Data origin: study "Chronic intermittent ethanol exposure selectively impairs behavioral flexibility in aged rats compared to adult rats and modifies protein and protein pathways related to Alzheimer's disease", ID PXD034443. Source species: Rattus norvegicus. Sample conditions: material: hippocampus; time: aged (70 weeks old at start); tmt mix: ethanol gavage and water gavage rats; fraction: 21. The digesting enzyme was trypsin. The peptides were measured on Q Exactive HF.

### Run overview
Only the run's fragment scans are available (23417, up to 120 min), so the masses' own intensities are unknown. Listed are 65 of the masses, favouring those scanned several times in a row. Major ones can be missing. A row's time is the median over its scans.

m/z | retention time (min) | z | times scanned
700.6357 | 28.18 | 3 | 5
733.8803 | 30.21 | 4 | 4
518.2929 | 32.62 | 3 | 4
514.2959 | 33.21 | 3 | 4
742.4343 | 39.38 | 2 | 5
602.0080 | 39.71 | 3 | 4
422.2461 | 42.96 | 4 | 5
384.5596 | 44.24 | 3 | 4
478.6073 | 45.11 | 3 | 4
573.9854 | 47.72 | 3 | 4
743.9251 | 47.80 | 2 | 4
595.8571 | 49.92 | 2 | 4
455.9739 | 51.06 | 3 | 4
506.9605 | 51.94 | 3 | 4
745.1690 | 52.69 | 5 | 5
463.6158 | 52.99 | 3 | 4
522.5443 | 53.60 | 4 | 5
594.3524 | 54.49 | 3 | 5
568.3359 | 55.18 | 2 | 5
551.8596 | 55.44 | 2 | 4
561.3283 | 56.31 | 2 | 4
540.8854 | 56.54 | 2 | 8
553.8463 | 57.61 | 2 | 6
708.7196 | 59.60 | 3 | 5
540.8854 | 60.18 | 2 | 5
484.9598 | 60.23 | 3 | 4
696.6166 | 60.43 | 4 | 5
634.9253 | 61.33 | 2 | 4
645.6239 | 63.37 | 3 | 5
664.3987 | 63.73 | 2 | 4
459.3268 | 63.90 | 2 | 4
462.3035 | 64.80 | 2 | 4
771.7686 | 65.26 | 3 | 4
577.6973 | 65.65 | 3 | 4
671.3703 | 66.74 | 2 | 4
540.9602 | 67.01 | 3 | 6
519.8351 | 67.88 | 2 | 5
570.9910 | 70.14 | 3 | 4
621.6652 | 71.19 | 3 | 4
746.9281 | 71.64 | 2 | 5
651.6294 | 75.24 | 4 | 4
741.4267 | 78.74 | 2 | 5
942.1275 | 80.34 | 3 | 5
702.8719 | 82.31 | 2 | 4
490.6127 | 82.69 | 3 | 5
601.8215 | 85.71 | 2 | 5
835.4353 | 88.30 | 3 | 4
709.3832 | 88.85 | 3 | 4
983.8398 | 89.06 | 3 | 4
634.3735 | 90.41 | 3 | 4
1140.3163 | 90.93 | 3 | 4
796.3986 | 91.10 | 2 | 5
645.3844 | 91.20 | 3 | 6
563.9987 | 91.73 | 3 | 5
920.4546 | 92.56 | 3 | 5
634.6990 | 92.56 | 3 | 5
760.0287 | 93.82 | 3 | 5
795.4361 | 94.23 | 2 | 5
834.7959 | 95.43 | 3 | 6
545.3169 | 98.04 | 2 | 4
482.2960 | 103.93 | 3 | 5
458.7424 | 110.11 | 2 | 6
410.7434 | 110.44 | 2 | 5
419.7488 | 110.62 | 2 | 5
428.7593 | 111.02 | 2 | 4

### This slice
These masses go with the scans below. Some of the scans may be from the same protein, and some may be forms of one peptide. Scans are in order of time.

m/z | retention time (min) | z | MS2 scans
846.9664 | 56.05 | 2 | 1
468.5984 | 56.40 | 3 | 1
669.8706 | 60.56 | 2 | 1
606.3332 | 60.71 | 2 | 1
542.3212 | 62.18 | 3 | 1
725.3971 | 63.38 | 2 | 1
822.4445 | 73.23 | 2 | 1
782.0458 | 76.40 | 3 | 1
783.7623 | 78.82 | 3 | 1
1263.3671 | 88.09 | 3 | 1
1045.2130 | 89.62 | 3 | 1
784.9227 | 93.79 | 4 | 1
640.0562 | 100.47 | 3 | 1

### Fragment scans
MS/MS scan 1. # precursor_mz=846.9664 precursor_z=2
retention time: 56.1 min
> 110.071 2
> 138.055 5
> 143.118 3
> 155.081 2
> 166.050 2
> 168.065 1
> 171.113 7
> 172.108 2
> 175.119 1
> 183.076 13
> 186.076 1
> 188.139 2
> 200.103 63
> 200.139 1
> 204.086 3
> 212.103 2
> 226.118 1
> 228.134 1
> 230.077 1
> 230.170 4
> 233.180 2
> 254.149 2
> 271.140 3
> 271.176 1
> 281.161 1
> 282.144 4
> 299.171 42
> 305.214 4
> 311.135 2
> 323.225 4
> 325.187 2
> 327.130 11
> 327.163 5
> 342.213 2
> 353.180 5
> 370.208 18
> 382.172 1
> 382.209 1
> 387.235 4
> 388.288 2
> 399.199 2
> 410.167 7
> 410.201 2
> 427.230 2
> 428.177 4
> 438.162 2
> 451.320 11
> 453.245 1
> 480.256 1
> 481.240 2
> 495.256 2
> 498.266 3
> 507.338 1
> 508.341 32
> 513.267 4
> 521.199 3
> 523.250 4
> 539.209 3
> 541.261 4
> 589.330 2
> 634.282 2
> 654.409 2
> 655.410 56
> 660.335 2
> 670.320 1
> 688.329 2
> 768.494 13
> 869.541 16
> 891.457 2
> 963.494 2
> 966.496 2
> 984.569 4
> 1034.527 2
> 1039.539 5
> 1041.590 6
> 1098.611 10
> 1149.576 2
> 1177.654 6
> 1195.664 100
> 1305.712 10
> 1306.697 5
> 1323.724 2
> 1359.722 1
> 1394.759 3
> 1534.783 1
Annotation: y1 +K(tmtpro) 451.32, y2 +G 508.34, y3 +F 655.41, y4 +I 768.49, y5 +T 869.54, y6 +D 984.57, y7 +G 1041.59, y8 +G 1098.61, y9 +P 1195.66, y10 +Q 1323.72, y11 +A 1394.76, b2 +AQ 200.10, b3 +V 299.17, b4 +A 370.21, b5 +Q 498.27, y9-H2O 1177.65, y9-H2O²⁺ 589.33, y10-H2O 1305.71, y10-NH3 1306.70, b2-NH3 183.08, b3-H2O 281.16, b3-NH3 282.14, b4-NH3 353.18, b5-H2O 480.26, b5-NH3 481.24, a2 172.11, a3 271.18, a4 342.21, VA-CO internal 143.12, PG internal 155.08, VA internal 171.11, QV-CO internal 200.14, PGG internal 212.10, QP internal 226.12, QV internal 228.13, GGD internal 230.08, PGGD internal 327.13, QVAQ internal 427.23, PGGDT internal 428.18, PGGDTI internal 541.26, tag ion 305.21
Leading candidate: AQVAQPGGDTIFGK(tmtpro), probability 99%
From: Adenosine 5'-monophosphoramidase HINT1 (Hint1, P62959)

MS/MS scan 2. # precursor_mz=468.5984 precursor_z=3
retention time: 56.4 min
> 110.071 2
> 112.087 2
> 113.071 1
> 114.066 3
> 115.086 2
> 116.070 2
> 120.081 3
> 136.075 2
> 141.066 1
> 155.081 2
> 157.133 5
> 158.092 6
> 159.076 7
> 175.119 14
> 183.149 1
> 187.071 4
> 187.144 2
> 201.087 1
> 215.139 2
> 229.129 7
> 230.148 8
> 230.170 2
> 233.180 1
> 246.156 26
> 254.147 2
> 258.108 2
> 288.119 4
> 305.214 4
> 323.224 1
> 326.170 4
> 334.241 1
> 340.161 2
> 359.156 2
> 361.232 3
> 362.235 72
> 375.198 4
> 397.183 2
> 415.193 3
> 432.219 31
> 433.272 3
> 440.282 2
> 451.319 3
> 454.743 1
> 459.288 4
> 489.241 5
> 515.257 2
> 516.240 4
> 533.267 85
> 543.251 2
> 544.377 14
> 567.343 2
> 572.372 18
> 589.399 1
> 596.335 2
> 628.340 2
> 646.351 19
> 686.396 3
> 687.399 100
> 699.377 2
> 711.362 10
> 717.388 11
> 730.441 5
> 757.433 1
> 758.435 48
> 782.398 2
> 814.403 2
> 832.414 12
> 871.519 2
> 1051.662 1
Annotation: y1 +R 175.12, y2 +A 246.16, y3 +E 375.20, y4 +G 432.22, y5 +T 533.27, y6 +I 646.35, y7 +A 717.39, y8 +D 832.41, b1 +(tmtpro)-G 362.24, b2 +P 459.29, b3 +I 572.37, b4 +D 687.40, b5 +A 758.44, b6 +I 871.52, y1-NH3 158.09, y2-NH3 229.13, y4-NH3 415.19, y5-H2O 515.26, y5-NH3 516.24, y6-H2O 628.34, y7-H2O 699.38, y8-H2O 814.40, a1 334.24, a3 544.38, a5 730.44, TG-H2O internal 141.07, TG internal 159.08, DA internal 187.07, IT-CO internal 187.14, EA internal 201.09, IT internal 215.14, GEA internal 258.11, TGE internal 288.12, PID internal 326.17, TGEA internal 359.16, immonium R-NH3 112.09, tag ion 305.21
Leading candidate: (tmtpro)-GPIDAITGEAR, probability 99%
From: Plexin-A4 (Plxna4, D3ZES7)

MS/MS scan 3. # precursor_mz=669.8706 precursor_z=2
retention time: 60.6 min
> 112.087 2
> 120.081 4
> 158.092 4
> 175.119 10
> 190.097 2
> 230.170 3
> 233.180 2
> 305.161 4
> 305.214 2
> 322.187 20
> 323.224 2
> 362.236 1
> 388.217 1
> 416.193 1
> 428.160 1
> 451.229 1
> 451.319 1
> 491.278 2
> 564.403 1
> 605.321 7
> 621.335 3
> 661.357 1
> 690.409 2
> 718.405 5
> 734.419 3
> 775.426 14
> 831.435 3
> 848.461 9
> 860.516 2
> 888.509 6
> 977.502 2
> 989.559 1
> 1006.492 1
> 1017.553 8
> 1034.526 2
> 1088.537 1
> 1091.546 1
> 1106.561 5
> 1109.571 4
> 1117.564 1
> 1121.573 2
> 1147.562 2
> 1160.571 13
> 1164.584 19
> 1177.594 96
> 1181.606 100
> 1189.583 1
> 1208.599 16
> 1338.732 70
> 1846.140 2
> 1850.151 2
Annotation: y1 +R 175.12, y2 +F 322.19, y3 +E 451.23, y5 +GL 621.34, y6 +L 734.42, y7 +N 848.46, y8 +E 977.50, b1 +(tmtpro)-G 362.24, b2 +E 491.28, b3 +N 605.32, b4 +L 718.41, b5 +G 775.43, b6 +L 888.51, b7 +E 1017.55, y1-NH3 158.09, y2-NH3 305.16, y7-NH3 831.44, a4 690.41, a6 860.52, a7 989.56, precursor-NH3²⁺ 661.36, precursor 1338.73, immonium R-NH3 112.09, immonium F 120.08, tag ion 305.21
Leading candidate: (tmtpro)-GENLGLEFR, probability 99%
From: Plexin-A4 (Plxna4, D3ZES7)

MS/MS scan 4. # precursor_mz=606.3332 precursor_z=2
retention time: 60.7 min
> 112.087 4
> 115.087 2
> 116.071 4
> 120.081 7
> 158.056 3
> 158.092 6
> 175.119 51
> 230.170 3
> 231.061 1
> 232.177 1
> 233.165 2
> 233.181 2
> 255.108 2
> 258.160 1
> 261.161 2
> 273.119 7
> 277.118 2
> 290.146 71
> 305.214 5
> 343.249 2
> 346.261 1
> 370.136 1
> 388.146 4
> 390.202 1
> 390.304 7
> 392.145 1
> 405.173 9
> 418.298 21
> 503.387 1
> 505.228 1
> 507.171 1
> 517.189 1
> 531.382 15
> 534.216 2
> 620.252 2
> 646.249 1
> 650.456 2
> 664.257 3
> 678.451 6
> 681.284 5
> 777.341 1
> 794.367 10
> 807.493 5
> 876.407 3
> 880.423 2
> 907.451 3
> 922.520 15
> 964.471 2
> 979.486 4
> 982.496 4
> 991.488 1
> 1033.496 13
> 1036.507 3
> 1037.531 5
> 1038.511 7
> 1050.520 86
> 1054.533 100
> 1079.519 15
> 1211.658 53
Annotation: y1 +R 175.12, y2 +D 290.15, y3 +D 405.17, y4 +E 534.22, y5 +F 681.28, y6 +I 794.37, b1 +(tmtpro)-I 418.30, b2 +I 531.38, b3 +F 678.45, b4 +E 807.49, b5 +D 922.52, y1-NH3 158.09, y2-NH3 273.12, y3-NH3 388.15, y4-NH3 517.19, y5-NH3 664.26, y6-NH3 777.34, a1 390.30, a2 503.39, a3 650.46, precursor 1211.66, DD internal 231.06, IF-CO internal 233.17, IF internal 261.16, FE internal 277.12, IFE internal 390.20, FED internal 392.15, IFED internal 505.23, FEDD internal 507.17, immonium R-NH3 112.09, immonium F 120.08, tag ion 305.21
Leading candidate: (tmtpro)-IIFEDDR, probability 99%
From: Adenosine 5'-monophosphoramidase HINT1 (Hint1, P62959)

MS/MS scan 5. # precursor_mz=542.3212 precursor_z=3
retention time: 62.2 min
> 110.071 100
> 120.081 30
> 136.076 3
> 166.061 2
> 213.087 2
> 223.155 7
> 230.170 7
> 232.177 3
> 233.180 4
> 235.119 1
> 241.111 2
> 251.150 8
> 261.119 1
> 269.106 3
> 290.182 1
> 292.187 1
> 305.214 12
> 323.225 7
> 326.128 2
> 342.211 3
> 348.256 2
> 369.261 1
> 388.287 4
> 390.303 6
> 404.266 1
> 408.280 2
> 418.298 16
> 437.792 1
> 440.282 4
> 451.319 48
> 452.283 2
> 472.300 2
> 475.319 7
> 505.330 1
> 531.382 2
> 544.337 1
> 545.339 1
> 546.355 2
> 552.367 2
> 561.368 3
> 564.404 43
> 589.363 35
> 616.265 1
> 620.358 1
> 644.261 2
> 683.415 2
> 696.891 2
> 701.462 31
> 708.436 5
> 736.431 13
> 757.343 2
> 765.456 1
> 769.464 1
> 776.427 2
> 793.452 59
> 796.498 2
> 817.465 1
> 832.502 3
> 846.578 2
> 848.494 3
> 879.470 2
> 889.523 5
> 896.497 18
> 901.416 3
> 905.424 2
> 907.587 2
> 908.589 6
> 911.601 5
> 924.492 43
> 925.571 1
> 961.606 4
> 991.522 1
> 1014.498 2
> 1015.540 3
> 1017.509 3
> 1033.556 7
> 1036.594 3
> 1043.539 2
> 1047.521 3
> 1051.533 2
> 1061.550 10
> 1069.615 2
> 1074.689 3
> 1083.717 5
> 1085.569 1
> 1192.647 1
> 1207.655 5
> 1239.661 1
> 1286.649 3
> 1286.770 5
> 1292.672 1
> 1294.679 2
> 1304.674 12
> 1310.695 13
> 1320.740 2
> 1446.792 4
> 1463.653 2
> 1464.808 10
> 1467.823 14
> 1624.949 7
Annotation: y1 +K(tmtpro) 451.32, y2 +L 564.40, y3 +H 701.46, y4 +M 832.50, y5 +G 889.52, y6 +F 1036.59, y8 +GN 1207.66, b1 +(tmtpro)-I 418.30, b2 +G 475.32, b3 +N 589.36, b4 +F 736.43, b5 +G 793.45, b6 +M 924.49, b7 +H 1061.55, b5-NH3 776.43, b7-H2O 1043.54, a1 390.30, a3 561.37, a4 708.44, a5 765.46, a6 896.50, a7 1033.56, precursor 1624.95, HL-CO internal 223.16, MH-CO internal 241.11, HL internal 251.15, MH internal 269.11, GMH internal 326.13, immonium H 110.07, immonium F 120.08, tag ion 305.21
Leading candidate: (tmtpro)-IGNFGMHLK(tmtpro), probability 99%
From: TNF receptor-associated factor 6 (Traf6, B5DF45)

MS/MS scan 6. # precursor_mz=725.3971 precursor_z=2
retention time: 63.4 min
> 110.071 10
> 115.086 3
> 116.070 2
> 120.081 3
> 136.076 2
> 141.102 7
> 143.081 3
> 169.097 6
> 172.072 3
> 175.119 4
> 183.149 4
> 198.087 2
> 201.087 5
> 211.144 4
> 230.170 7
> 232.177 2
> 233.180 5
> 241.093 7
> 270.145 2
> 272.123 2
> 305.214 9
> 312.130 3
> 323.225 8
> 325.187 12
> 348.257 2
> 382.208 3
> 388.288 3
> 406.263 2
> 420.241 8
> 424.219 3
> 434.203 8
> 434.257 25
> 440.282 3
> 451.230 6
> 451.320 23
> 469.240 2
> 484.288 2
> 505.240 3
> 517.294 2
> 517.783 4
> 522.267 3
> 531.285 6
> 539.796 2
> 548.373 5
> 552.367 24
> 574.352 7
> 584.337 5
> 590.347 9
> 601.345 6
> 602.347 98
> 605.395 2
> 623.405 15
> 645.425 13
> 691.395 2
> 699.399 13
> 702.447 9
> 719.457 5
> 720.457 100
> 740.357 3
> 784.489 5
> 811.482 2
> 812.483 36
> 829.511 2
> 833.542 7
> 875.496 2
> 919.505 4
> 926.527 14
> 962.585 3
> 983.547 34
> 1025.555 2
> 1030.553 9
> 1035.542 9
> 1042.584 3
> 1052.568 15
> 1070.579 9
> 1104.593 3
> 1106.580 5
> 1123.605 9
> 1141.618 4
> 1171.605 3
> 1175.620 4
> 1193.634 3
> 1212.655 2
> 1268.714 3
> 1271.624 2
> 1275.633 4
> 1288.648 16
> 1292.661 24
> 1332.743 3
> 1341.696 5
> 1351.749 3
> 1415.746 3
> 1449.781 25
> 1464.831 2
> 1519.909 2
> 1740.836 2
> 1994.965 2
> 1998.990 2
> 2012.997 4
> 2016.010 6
Annotation: y1 +K(tmtpro) 451.32, y2 +P 548.37, y3 +E(na) 699.40, y4 +L 812.48, y6 +M(ox)A 1030.55, b1 +(tmtpro)-D 420.24, precursor 1449.78, tag ion 305.21
Leading candidate: (tmtpro)-DM(ox)ALEPK(tmtpro) and a sodium ion in place of a proton (+21.982 Da), position not fixed by the fragments, probability 40%; alternatively anything else, probability 60%
From: TATA element modulatory factor 1 (Tmf1, A0A0G2JZ48), if the peptide is right

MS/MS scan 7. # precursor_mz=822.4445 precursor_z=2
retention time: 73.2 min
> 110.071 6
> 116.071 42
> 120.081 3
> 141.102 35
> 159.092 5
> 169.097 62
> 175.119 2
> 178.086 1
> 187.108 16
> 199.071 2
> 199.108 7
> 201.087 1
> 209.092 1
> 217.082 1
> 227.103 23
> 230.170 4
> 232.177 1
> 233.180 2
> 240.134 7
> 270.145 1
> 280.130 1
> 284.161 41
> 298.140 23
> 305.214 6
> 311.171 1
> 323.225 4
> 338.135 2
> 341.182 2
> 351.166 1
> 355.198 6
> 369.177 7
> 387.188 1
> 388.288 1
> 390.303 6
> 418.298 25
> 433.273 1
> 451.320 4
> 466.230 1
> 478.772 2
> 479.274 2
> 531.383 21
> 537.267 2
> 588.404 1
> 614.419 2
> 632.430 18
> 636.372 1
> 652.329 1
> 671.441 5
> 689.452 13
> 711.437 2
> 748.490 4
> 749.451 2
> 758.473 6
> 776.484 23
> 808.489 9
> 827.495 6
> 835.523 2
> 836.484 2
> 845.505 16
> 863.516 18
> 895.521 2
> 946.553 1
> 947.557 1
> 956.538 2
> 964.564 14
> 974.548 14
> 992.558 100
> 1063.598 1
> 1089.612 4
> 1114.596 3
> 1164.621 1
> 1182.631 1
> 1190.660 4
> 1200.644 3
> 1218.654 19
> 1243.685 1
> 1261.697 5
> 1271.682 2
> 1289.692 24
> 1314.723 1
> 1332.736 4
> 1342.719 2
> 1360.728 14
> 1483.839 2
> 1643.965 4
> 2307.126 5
Annotation: y1 +P 116.07, y2 +A 187.11, y3 +P 284.16, y4 +A 355.20, y7 +PEA 652.33, b1 +(tmtpro)-I 418.30, b2 +L 531.38, b3 +T 632.43, b4 +G 689.45, b5 +S 776.48, b6 +S 863.52, b7 +E 992.56, b8 +P 1089.61, b9 +E 1218.65, b10 +A 1289.69, b11 +A 1360.73, y2-H2O 169.10, y6-H2O 537.27, b3-H2O 614.42, b4-H2O 671.44, b5-H2O 758.47, b6-H2O 845.51, b7-H2O 974.55, b9-H2O 1200.64, b10-H2O 1271.68, b11-H2O 1342.72, a1 390.30, a5 748.49, a6 835.52, a7 964.56, a9 1190.66, a10 1261.70, a11 1332.74, SE-H2O internal 199.07, EP-CO internal 199.11, EA internal 201.09, EP-H2O internal 209.09, SE internal 217.08, EP internal 227.10, AAP internal 240.13, PEA-H2O internal 280.13, PEA internal 298.14, AAPA internal 311.17, PEAA internal 369.18, PEAAP internal 466.23, tag ion 305.21
Leading candidate: (tmtpro)-ILTGSSEPEAAPAP, probability 99%
From: ProSAAS (Pcsk1n, Q9QXU9)

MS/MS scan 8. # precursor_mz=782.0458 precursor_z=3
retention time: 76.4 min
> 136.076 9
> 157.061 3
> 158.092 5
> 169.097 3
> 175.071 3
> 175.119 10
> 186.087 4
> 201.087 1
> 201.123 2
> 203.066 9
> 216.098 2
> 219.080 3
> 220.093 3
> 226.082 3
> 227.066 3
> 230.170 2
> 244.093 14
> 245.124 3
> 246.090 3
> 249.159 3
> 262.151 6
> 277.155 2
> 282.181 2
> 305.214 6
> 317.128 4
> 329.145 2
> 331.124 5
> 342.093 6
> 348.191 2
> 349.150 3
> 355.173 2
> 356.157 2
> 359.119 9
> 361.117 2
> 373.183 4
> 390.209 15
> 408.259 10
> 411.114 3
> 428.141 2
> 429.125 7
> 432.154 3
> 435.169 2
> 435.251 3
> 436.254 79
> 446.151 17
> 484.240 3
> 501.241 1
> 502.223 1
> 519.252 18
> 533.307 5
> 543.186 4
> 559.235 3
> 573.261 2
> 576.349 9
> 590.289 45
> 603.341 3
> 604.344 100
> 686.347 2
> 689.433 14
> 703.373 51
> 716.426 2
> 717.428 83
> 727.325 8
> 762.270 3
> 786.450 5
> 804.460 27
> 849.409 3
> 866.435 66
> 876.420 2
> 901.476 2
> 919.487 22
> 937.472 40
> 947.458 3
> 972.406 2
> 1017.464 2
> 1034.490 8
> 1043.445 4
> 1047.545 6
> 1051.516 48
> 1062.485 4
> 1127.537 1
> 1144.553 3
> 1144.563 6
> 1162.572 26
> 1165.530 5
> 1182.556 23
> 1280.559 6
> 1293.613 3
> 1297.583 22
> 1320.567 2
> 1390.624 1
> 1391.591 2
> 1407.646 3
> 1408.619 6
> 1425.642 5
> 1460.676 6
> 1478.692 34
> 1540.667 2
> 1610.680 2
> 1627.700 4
Annotation: y1 +R 175.12, y2 +S 262.15, y3 +Q 390.21, y4 +E 519.25, y5 +A 590.29, y6 +L 703.37, y7 +Y 866.44, y8 +A 937.47, y9 +N 1051.52, y10 +M 1182.56, y11 +D 1297.58, y12 +Q 1425.64, y13 +D 1540.67, y14 +S 1627.70, b1 +(tmtpro)-M 436.25, b2 +P 533.31, b3 +A 604.34, b4 +I 717.43, b5 +S 804.46, b6 +D 919.49, b7 +Q 1047.55, b8 +D 1162.57, b9 +M 1293.61, b10 +N 1407.65, b11 +A 1478.69, y1-NH3 158.09, y2-NH3 245.12, y3-NH3 373.18, y4-H2O 501.24, y4-NH3 502.22, y5-NH3 573.26, y6-NH3 686.35, y7-NH3 849.41, y9-NH3 1034.49, y10-NH3 1165.53, y11-NH3 1280.56, y12-NH3 1408.62, y14-NH3 1610.68, b5-H2O 786.45, b6-H2O 901.48, b8-H2O 1144.56, b10-NH3 1390.62, b11-H2O 1460.68, a1 408.26, a3 576.35, a4 689.43, PA internal 169.10, SD-CO internal 175.07, NA internal 186.09, AE internal 201.09, IS internal 201.12, SD internal 203.07, QS internal 216.10, DQ internal 244.09, MN internal 246.09, YL-CO internal 249.16, YL internal 277.16, PAI internal 282.18, MNA internal 317.13, AEQ internal 329.15, SDQ internal 331.12, AYL internal 348.19, NAY internal 349.15, DQD internal 359.12, DMN internal 361.12, DMNA internal 432.15, SDQD internal 446.15, PAISD internal 484.24, immonium Y 136.08, tag ion 305.21
Leading candidate: (tmtpro)-MPAISDQDMNAYLAEQSR, probability 99%
From: Plexin-A4 (Plxna4, D3ZES7)

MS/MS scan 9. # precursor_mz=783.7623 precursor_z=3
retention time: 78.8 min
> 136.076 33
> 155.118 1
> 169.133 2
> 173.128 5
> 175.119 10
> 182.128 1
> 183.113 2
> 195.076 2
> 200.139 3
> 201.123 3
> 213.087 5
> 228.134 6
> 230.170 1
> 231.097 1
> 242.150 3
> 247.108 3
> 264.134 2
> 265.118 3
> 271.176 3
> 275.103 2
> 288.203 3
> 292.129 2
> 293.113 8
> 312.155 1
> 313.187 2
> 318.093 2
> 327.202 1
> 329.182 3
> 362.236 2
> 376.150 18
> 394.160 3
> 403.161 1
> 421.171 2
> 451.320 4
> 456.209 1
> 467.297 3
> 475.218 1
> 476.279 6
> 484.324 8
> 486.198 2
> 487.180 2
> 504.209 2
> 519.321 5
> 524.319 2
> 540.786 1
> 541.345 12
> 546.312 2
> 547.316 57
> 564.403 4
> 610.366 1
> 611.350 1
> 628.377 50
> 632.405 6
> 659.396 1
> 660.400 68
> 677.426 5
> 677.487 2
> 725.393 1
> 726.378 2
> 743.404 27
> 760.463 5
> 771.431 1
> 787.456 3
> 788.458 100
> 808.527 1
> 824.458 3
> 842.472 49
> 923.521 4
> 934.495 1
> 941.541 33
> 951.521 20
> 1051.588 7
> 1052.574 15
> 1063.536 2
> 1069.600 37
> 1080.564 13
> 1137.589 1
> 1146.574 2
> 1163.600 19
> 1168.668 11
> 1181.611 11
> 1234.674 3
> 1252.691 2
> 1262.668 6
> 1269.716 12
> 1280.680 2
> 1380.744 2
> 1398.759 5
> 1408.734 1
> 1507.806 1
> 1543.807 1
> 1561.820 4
Annotation: y1 +R 175.12, y2 +L 288.20, y4 +PV 484.32, y5 +G 541.35, y5²⁺ 271.18, y6 +S 628.38, y7 +D 743.40, y8 +V 842.47, y9 +V 941.54, y10 +Q 1069.60, y11 +V 1168.67, y12 +T 1269.72, y13 +E 1398.76, y14 +Y 1561.82, b1 +(tmtpro)-G 362.24, b2 +N 476.28, b3 +A 547.32, b4 +L 660.40, b5 +Q 788.46, b6 +Y 951.52, b7 +E 1080.56, b8 +T 1181.61, b9 +V 1280.68, b10 +Q 1408.73, b11 +V 1507.81, y4-NH3 467.30, y5-NH3 524.32, y6-H2O 610.37, y6-NH3 611.35, y7-H2O 725.39, y7-NH3 726.38, y8-H2O 824.46, y10-H2O 1051.59, y10-NH3 1052.57, y12-NH3 1252.69, y13-H2O 1380.74, y14-H2O 1543.81, b5-NH3 771.43, b6-NH3 934.50, b7-NH3 1063.54, b8-H2O 1163.60, b9-H2O 1262.67, a3 519.32, a4 632.41, a5 760.46, a6 923.52, TV-CO internal 173.13, TV-H2O internal 183.11, VQ-CO internal 200.14, TV internal 201.12, ET-H2O internal 213.09, VQ internal 228.13, ET internal 231.10, LQ internal 242.15, QY-CO internal 264.13, YE-CO internal 265.12, YE-H2O internal 275.10, QY internal 292.13, YE internal 293.11, ALQ internal 313.19, VQV internal 327.20, TVQ internal 329.18, YET-H2O internal 376.15, YET internal 394.16, QYE-H2O internal 403.16, QYE internal 421.17, immonium Y 136.08
Leading candidate: (tmtpro)-GNALQYETVQVVDSGPVLR, probability 99%
From: Plexin-A4 (Plxna4, D3ZES7)

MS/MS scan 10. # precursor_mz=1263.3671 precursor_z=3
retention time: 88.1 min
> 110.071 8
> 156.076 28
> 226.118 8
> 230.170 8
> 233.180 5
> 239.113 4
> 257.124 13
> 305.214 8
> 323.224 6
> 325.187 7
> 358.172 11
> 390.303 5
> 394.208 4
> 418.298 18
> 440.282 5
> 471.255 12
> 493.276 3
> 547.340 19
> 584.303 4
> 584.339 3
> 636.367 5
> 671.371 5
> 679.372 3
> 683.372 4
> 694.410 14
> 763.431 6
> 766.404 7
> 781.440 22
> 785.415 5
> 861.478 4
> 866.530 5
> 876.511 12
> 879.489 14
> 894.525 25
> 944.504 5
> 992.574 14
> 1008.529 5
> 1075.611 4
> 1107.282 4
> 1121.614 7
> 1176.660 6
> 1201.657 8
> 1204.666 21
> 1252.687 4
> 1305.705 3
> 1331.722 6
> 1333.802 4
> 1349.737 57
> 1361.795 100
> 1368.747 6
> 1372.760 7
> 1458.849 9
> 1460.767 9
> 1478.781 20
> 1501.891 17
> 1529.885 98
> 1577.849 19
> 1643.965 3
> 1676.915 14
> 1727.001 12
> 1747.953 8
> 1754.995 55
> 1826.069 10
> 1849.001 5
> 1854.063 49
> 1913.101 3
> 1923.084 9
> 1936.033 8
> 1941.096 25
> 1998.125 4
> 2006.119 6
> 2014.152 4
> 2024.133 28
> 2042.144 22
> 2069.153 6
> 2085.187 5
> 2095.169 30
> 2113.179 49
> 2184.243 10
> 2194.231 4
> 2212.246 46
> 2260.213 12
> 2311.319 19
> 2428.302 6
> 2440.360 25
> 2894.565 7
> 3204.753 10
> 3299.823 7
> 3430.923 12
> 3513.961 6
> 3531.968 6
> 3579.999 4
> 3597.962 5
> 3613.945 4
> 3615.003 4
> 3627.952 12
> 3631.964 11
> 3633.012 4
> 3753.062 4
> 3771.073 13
Annotation: none made
Leading candidate: unassigned

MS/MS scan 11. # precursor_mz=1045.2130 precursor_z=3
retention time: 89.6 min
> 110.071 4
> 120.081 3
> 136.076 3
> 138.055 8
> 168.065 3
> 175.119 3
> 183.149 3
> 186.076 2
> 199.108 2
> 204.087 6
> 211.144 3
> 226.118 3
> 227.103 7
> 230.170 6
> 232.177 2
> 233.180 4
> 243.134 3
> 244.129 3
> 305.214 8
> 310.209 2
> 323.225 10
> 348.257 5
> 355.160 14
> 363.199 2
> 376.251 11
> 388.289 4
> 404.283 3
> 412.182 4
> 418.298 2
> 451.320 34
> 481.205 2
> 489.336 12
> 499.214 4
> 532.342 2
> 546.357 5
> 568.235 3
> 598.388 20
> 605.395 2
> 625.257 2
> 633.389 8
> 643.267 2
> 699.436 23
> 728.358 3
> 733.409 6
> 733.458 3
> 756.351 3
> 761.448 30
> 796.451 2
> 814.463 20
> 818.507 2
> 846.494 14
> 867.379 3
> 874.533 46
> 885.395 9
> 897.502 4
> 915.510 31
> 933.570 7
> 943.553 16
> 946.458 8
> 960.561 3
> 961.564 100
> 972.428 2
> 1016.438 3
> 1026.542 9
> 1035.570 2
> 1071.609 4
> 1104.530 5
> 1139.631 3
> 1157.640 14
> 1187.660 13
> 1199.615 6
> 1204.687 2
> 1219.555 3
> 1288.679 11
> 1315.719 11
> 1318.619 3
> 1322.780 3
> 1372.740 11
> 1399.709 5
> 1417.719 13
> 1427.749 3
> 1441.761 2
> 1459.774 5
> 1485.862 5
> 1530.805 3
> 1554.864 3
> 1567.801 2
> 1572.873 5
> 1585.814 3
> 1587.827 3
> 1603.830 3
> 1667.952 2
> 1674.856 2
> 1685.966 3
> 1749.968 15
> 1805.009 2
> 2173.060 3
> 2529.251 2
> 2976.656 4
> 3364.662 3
Annotation: y1 +K(tmtpro) 451.32, y2 +F 598.39, y3 +T 699.44, y4 +D 814.46, y5 +T 915.51, y7 +LE 1157.64, y8 +M 1288.68, y9 +E 1417.72, y10 +I 1530.81, y11 +G 1587.83, y12 +S 1674.86, y17 2173.06, b1 +(tmtpro)-A 376.25, b2 +I 489.34, b3 +G 546.36, b4 +S 633.39, b5 +Q 761.45, b6 +L 874.53, b7 +S 961.56, b9 +PE 1187.66, b10 +Q 1315.72, b11 +G 1372.74, b12 +S 1459.77, b14 +SG 1603.83, y4-H2O 796.45, y5-H2O 897.50, y6-H2O 1026.54, y7-H2O 1139.63, y9-H2O 1399.71, b7-H2O 943.55, b12-H2O 1441.76, b14-H2O 1585.81, a1 348.26, a4 605.40, a5 733.46, a7 933.57, PE-CO internal 199.11, PE internal 227.10, IE internal 243.13, PEQ internal 355.16, PEQG internal 412.18, PEQGS internal 499.21, immonium F 120.08, tag ion 305.21
Leading candidate: (tmtpro)-AIGSQLSPEQGSSGIEMLETDTFK(tmtpro), probability 99%
From: Trafficking protein particle complex subunit 4 (Trappc4, Q69BT7)

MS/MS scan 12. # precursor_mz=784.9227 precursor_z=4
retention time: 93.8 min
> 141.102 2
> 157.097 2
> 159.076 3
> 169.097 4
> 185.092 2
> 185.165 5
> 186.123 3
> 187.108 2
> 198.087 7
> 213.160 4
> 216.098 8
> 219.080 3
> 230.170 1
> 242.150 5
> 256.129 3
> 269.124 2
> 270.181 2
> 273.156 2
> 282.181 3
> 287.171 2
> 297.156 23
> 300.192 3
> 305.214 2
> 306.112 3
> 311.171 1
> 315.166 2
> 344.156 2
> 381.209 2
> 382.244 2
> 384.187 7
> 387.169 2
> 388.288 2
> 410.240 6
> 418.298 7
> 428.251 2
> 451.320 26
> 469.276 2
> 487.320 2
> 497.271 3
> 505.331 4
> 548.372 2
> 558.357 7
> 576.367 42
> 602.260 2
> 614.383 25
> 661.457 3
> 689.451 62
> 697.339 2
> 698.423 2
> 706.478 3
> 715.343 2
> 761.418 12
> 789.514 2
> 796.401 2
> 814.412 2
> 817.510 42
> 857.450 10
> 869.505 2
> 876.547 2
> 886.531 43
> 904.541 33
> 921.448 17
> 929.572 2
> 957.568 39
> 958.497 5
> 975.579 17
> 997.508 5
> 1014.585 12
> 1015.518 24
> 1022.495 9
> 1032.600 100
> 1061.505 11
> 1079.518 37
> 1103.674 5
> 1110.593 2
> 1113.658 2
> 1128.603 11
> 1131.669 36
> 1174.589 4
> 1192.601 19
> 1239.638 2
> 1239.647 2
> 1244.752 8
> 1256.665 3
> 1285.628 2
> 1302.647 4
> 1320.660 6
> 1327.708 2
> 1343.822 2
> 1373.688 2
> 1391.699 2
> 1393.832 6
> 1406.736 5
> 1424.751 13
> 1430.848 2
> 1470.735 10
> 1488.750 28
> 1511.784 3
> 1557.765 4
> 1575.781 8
Annotation: y1 +K(tmtpro) 451.32, y2 +Y 614.38, y3 +M(ox) 761.42, y3²⁺ 381.21, y4 +C(cam) 921.45, y5 +T 1022.50, y6 +G 1079.52, y7 +L 1192.60, y8 +Q 1320.66, y9 +A 1391.70, y10 +P 1488.75, y11 +S 1575.78, b1 +(tmtpro)-I 418.30, b2 +S 505.33, b3 +A 576.37, b4 +L 689.45, b5 +Q 817.51, b6 +S 904.54, b7 +A 975.58, b8 +G 1032.60, b9 +V 1131.67, b10 +I 1244.75, b11 +V 1343.82, b12 +S 1430.85, y4-CH4SO 857.45, y5-CH4SO 958.50, y6-CH4SO 1015.52, y6-H2O 1061.51, y7-CH4SO 1128.60, y7-H2O 1174.59, y8-CH4SO 1256.67, y8-H2O 1302.65, y9-H2O 1373.69, y10-CH4SO 1424.75, y10-H2O 1470.74, y11-CH4SO 1511.78, y11-H2O 1557.77, b2-H2O 487.32, b3-H2O 558.36, b6-H2O 886.53, b7-H2O 957.57, b8-H2O 1014.59, b9-H2O 1113.66, a3 548.37, a4 661.46, a5 789.51, a6 876.55, a9 1103.67, PA-CO internal 141.10, GV internal 157.10, SA internal 159.08, PA internal 169.10, SP internal 185.09, VI-CO internal 185.17, VS internal 187.11, QS-H2O internal 198.09, VI internal 213.16, QS internal 216.10, SM internal 219.08, LQ internal 242.15, SPA internal 256.13, GVI internal 270.18, IVS-H2O internal 282.18, PAQ internal 297.16, IVS internal 300.19, SMS internal 306.11, SAGV internal 315.17, QSAG internal 344.16, SPAQ internal 384.19, MSPA internal 387.17, PAQL internal 410.24, tag ion 305.21
Leading candidate: (tmtpro)-ISALQSAGVIVSMSPAQLGTC(cam)M(ox)YK(tmtpro), probability 99%
From: Succinate--CoA ligase [ADP/GDP-forming] subunit alpha, mitochondrial (Suclg1, P13086)

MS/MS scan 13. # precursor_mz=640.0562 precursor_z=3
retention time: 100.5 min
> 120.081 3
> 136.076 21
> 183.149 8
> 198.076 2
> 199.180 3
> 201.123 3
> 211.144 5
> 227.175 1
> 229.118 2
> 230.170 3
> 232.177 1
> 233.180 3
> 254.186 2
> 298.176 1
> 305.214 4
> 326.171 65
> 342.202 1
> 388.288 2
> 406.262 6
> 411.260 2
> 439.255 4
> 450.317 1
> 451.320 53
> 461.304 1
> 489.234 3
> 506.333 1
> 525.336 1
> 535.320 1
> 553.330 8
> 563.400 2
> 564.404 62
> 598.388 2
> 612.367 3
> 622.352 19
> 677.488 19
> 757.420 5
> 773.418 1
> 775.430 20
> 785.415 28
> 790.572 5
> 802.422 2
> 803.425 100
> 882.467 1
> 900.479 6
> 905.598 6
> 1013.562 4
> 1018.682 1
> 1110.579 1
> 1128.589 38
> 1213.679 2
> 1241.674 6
Annotation: y1 +K(tmtpro) 451.32, y2 +L 564.40, y3 +L 677.49, y4 +L 790.57, y5 +D 905.60, y6 +L 1018.68, b1 +(tmtpro)-T 406.26, b2 +F 553.33, b4 +SY 803.43, b5 +P 900.48, b6 +L 1013.56, b7 +D 1128.59, b8 +L 1241.67, b2-H2O 535.32, b3-H2O 622.35, b4-H2O 785.42, b5-H2O 882.47, b7-H2O 1110.58, a2 525.34, a3 612.37, a4 775.43, a8 1213.68, PL-CO internal 183.15, LL-CO internal 199.18, LD-CO internal 201.12, PL internal 211.14, LL internal 227.18, LD internal 229.12, PLD internal 326.17, LDL internal 342.20, PLDL internal 439.26, YPLD internal 489.23, immonium F 120.08, immonium Y 136.08, tag ion 305.21
Leading candidate: (tmtpro)-TFSYPLDLLLK(tmtpro), probability 99%
From: Trafficking protein particle complex subunit 4 (Trappc4, Q69BT7)

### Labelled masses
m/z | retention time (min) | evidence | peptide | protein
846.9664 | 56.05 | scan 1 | AQVAQPGGDTIFGK(tmtpro) | Hint1
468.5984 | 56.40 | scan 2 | (tmtpro)-GPIDAITGEAR | Plxna4
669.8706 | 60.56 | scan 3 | (tmtpro)-GENLGLEFR | Plxna4
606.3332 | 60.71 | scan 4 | (tmtpro)-IIFEDDR | Hint1
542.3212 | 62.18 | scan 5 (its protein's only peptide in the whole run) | (tmtpro)-IGNFGMHLK(tmtpro) | Traf6 (rests on one peptide)
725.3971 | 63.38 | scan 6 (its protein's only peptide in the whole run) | (tmtpro)-DM(ox)ALEPK(tmtpro) plus a sodium ion in place of a proton (+21.982 Da), site not determined (only a guess) | Tmf1, if the peptide is right (rests on one peptide)
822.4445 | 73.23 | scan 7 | (tmtpro)-ILTGSSEPEAAPAP | Pcsk1n
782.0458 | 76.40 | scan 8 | (tmtpro)-MPAISDQDMNAYLAEQSR | Plxna4
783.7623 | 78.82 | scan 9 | (tmtpro)-GNALQYETVQVVDSGPVLR | Plxna4
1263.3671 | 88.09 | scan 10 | no label | -
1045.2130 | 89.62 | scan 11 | (tmtpro)-AIGSQLSPEQGSSGIEMLETDTFK(tmtpro) | Trappc4
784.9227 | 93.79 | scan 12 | (tmtpro)-ISALQSAGVIVSMSPAQLGTC(cam)M(ox)YK(tmtpro) | Suclg1
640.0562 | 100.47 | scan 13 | (tmtpro)-TFSYPLDLLLK(tmtpro) | Trappc4

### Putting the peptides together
- Scans 1 and 4: 2 peptides of Adenosine 5'-monophosphoramidase HINT1 (Hint1, P62959). These scans cover residues 8-21 and 31-37 of its 126 residues.
- Scans 2, 3, 8 and 9: 4 peptides of Plexin-A4 (Plxna4, D3ZES7). These scans cover residues 464-482, 879-887, 1471-1481 and 1820-1837 of its 1893 residues.
- Scans 11 and 13: 2 peptides of Trafficking protein particle complex subunit 4 (Trappc4, Q69BT7). These scans cover residues 31-41 and 120-143 of its 219 residues.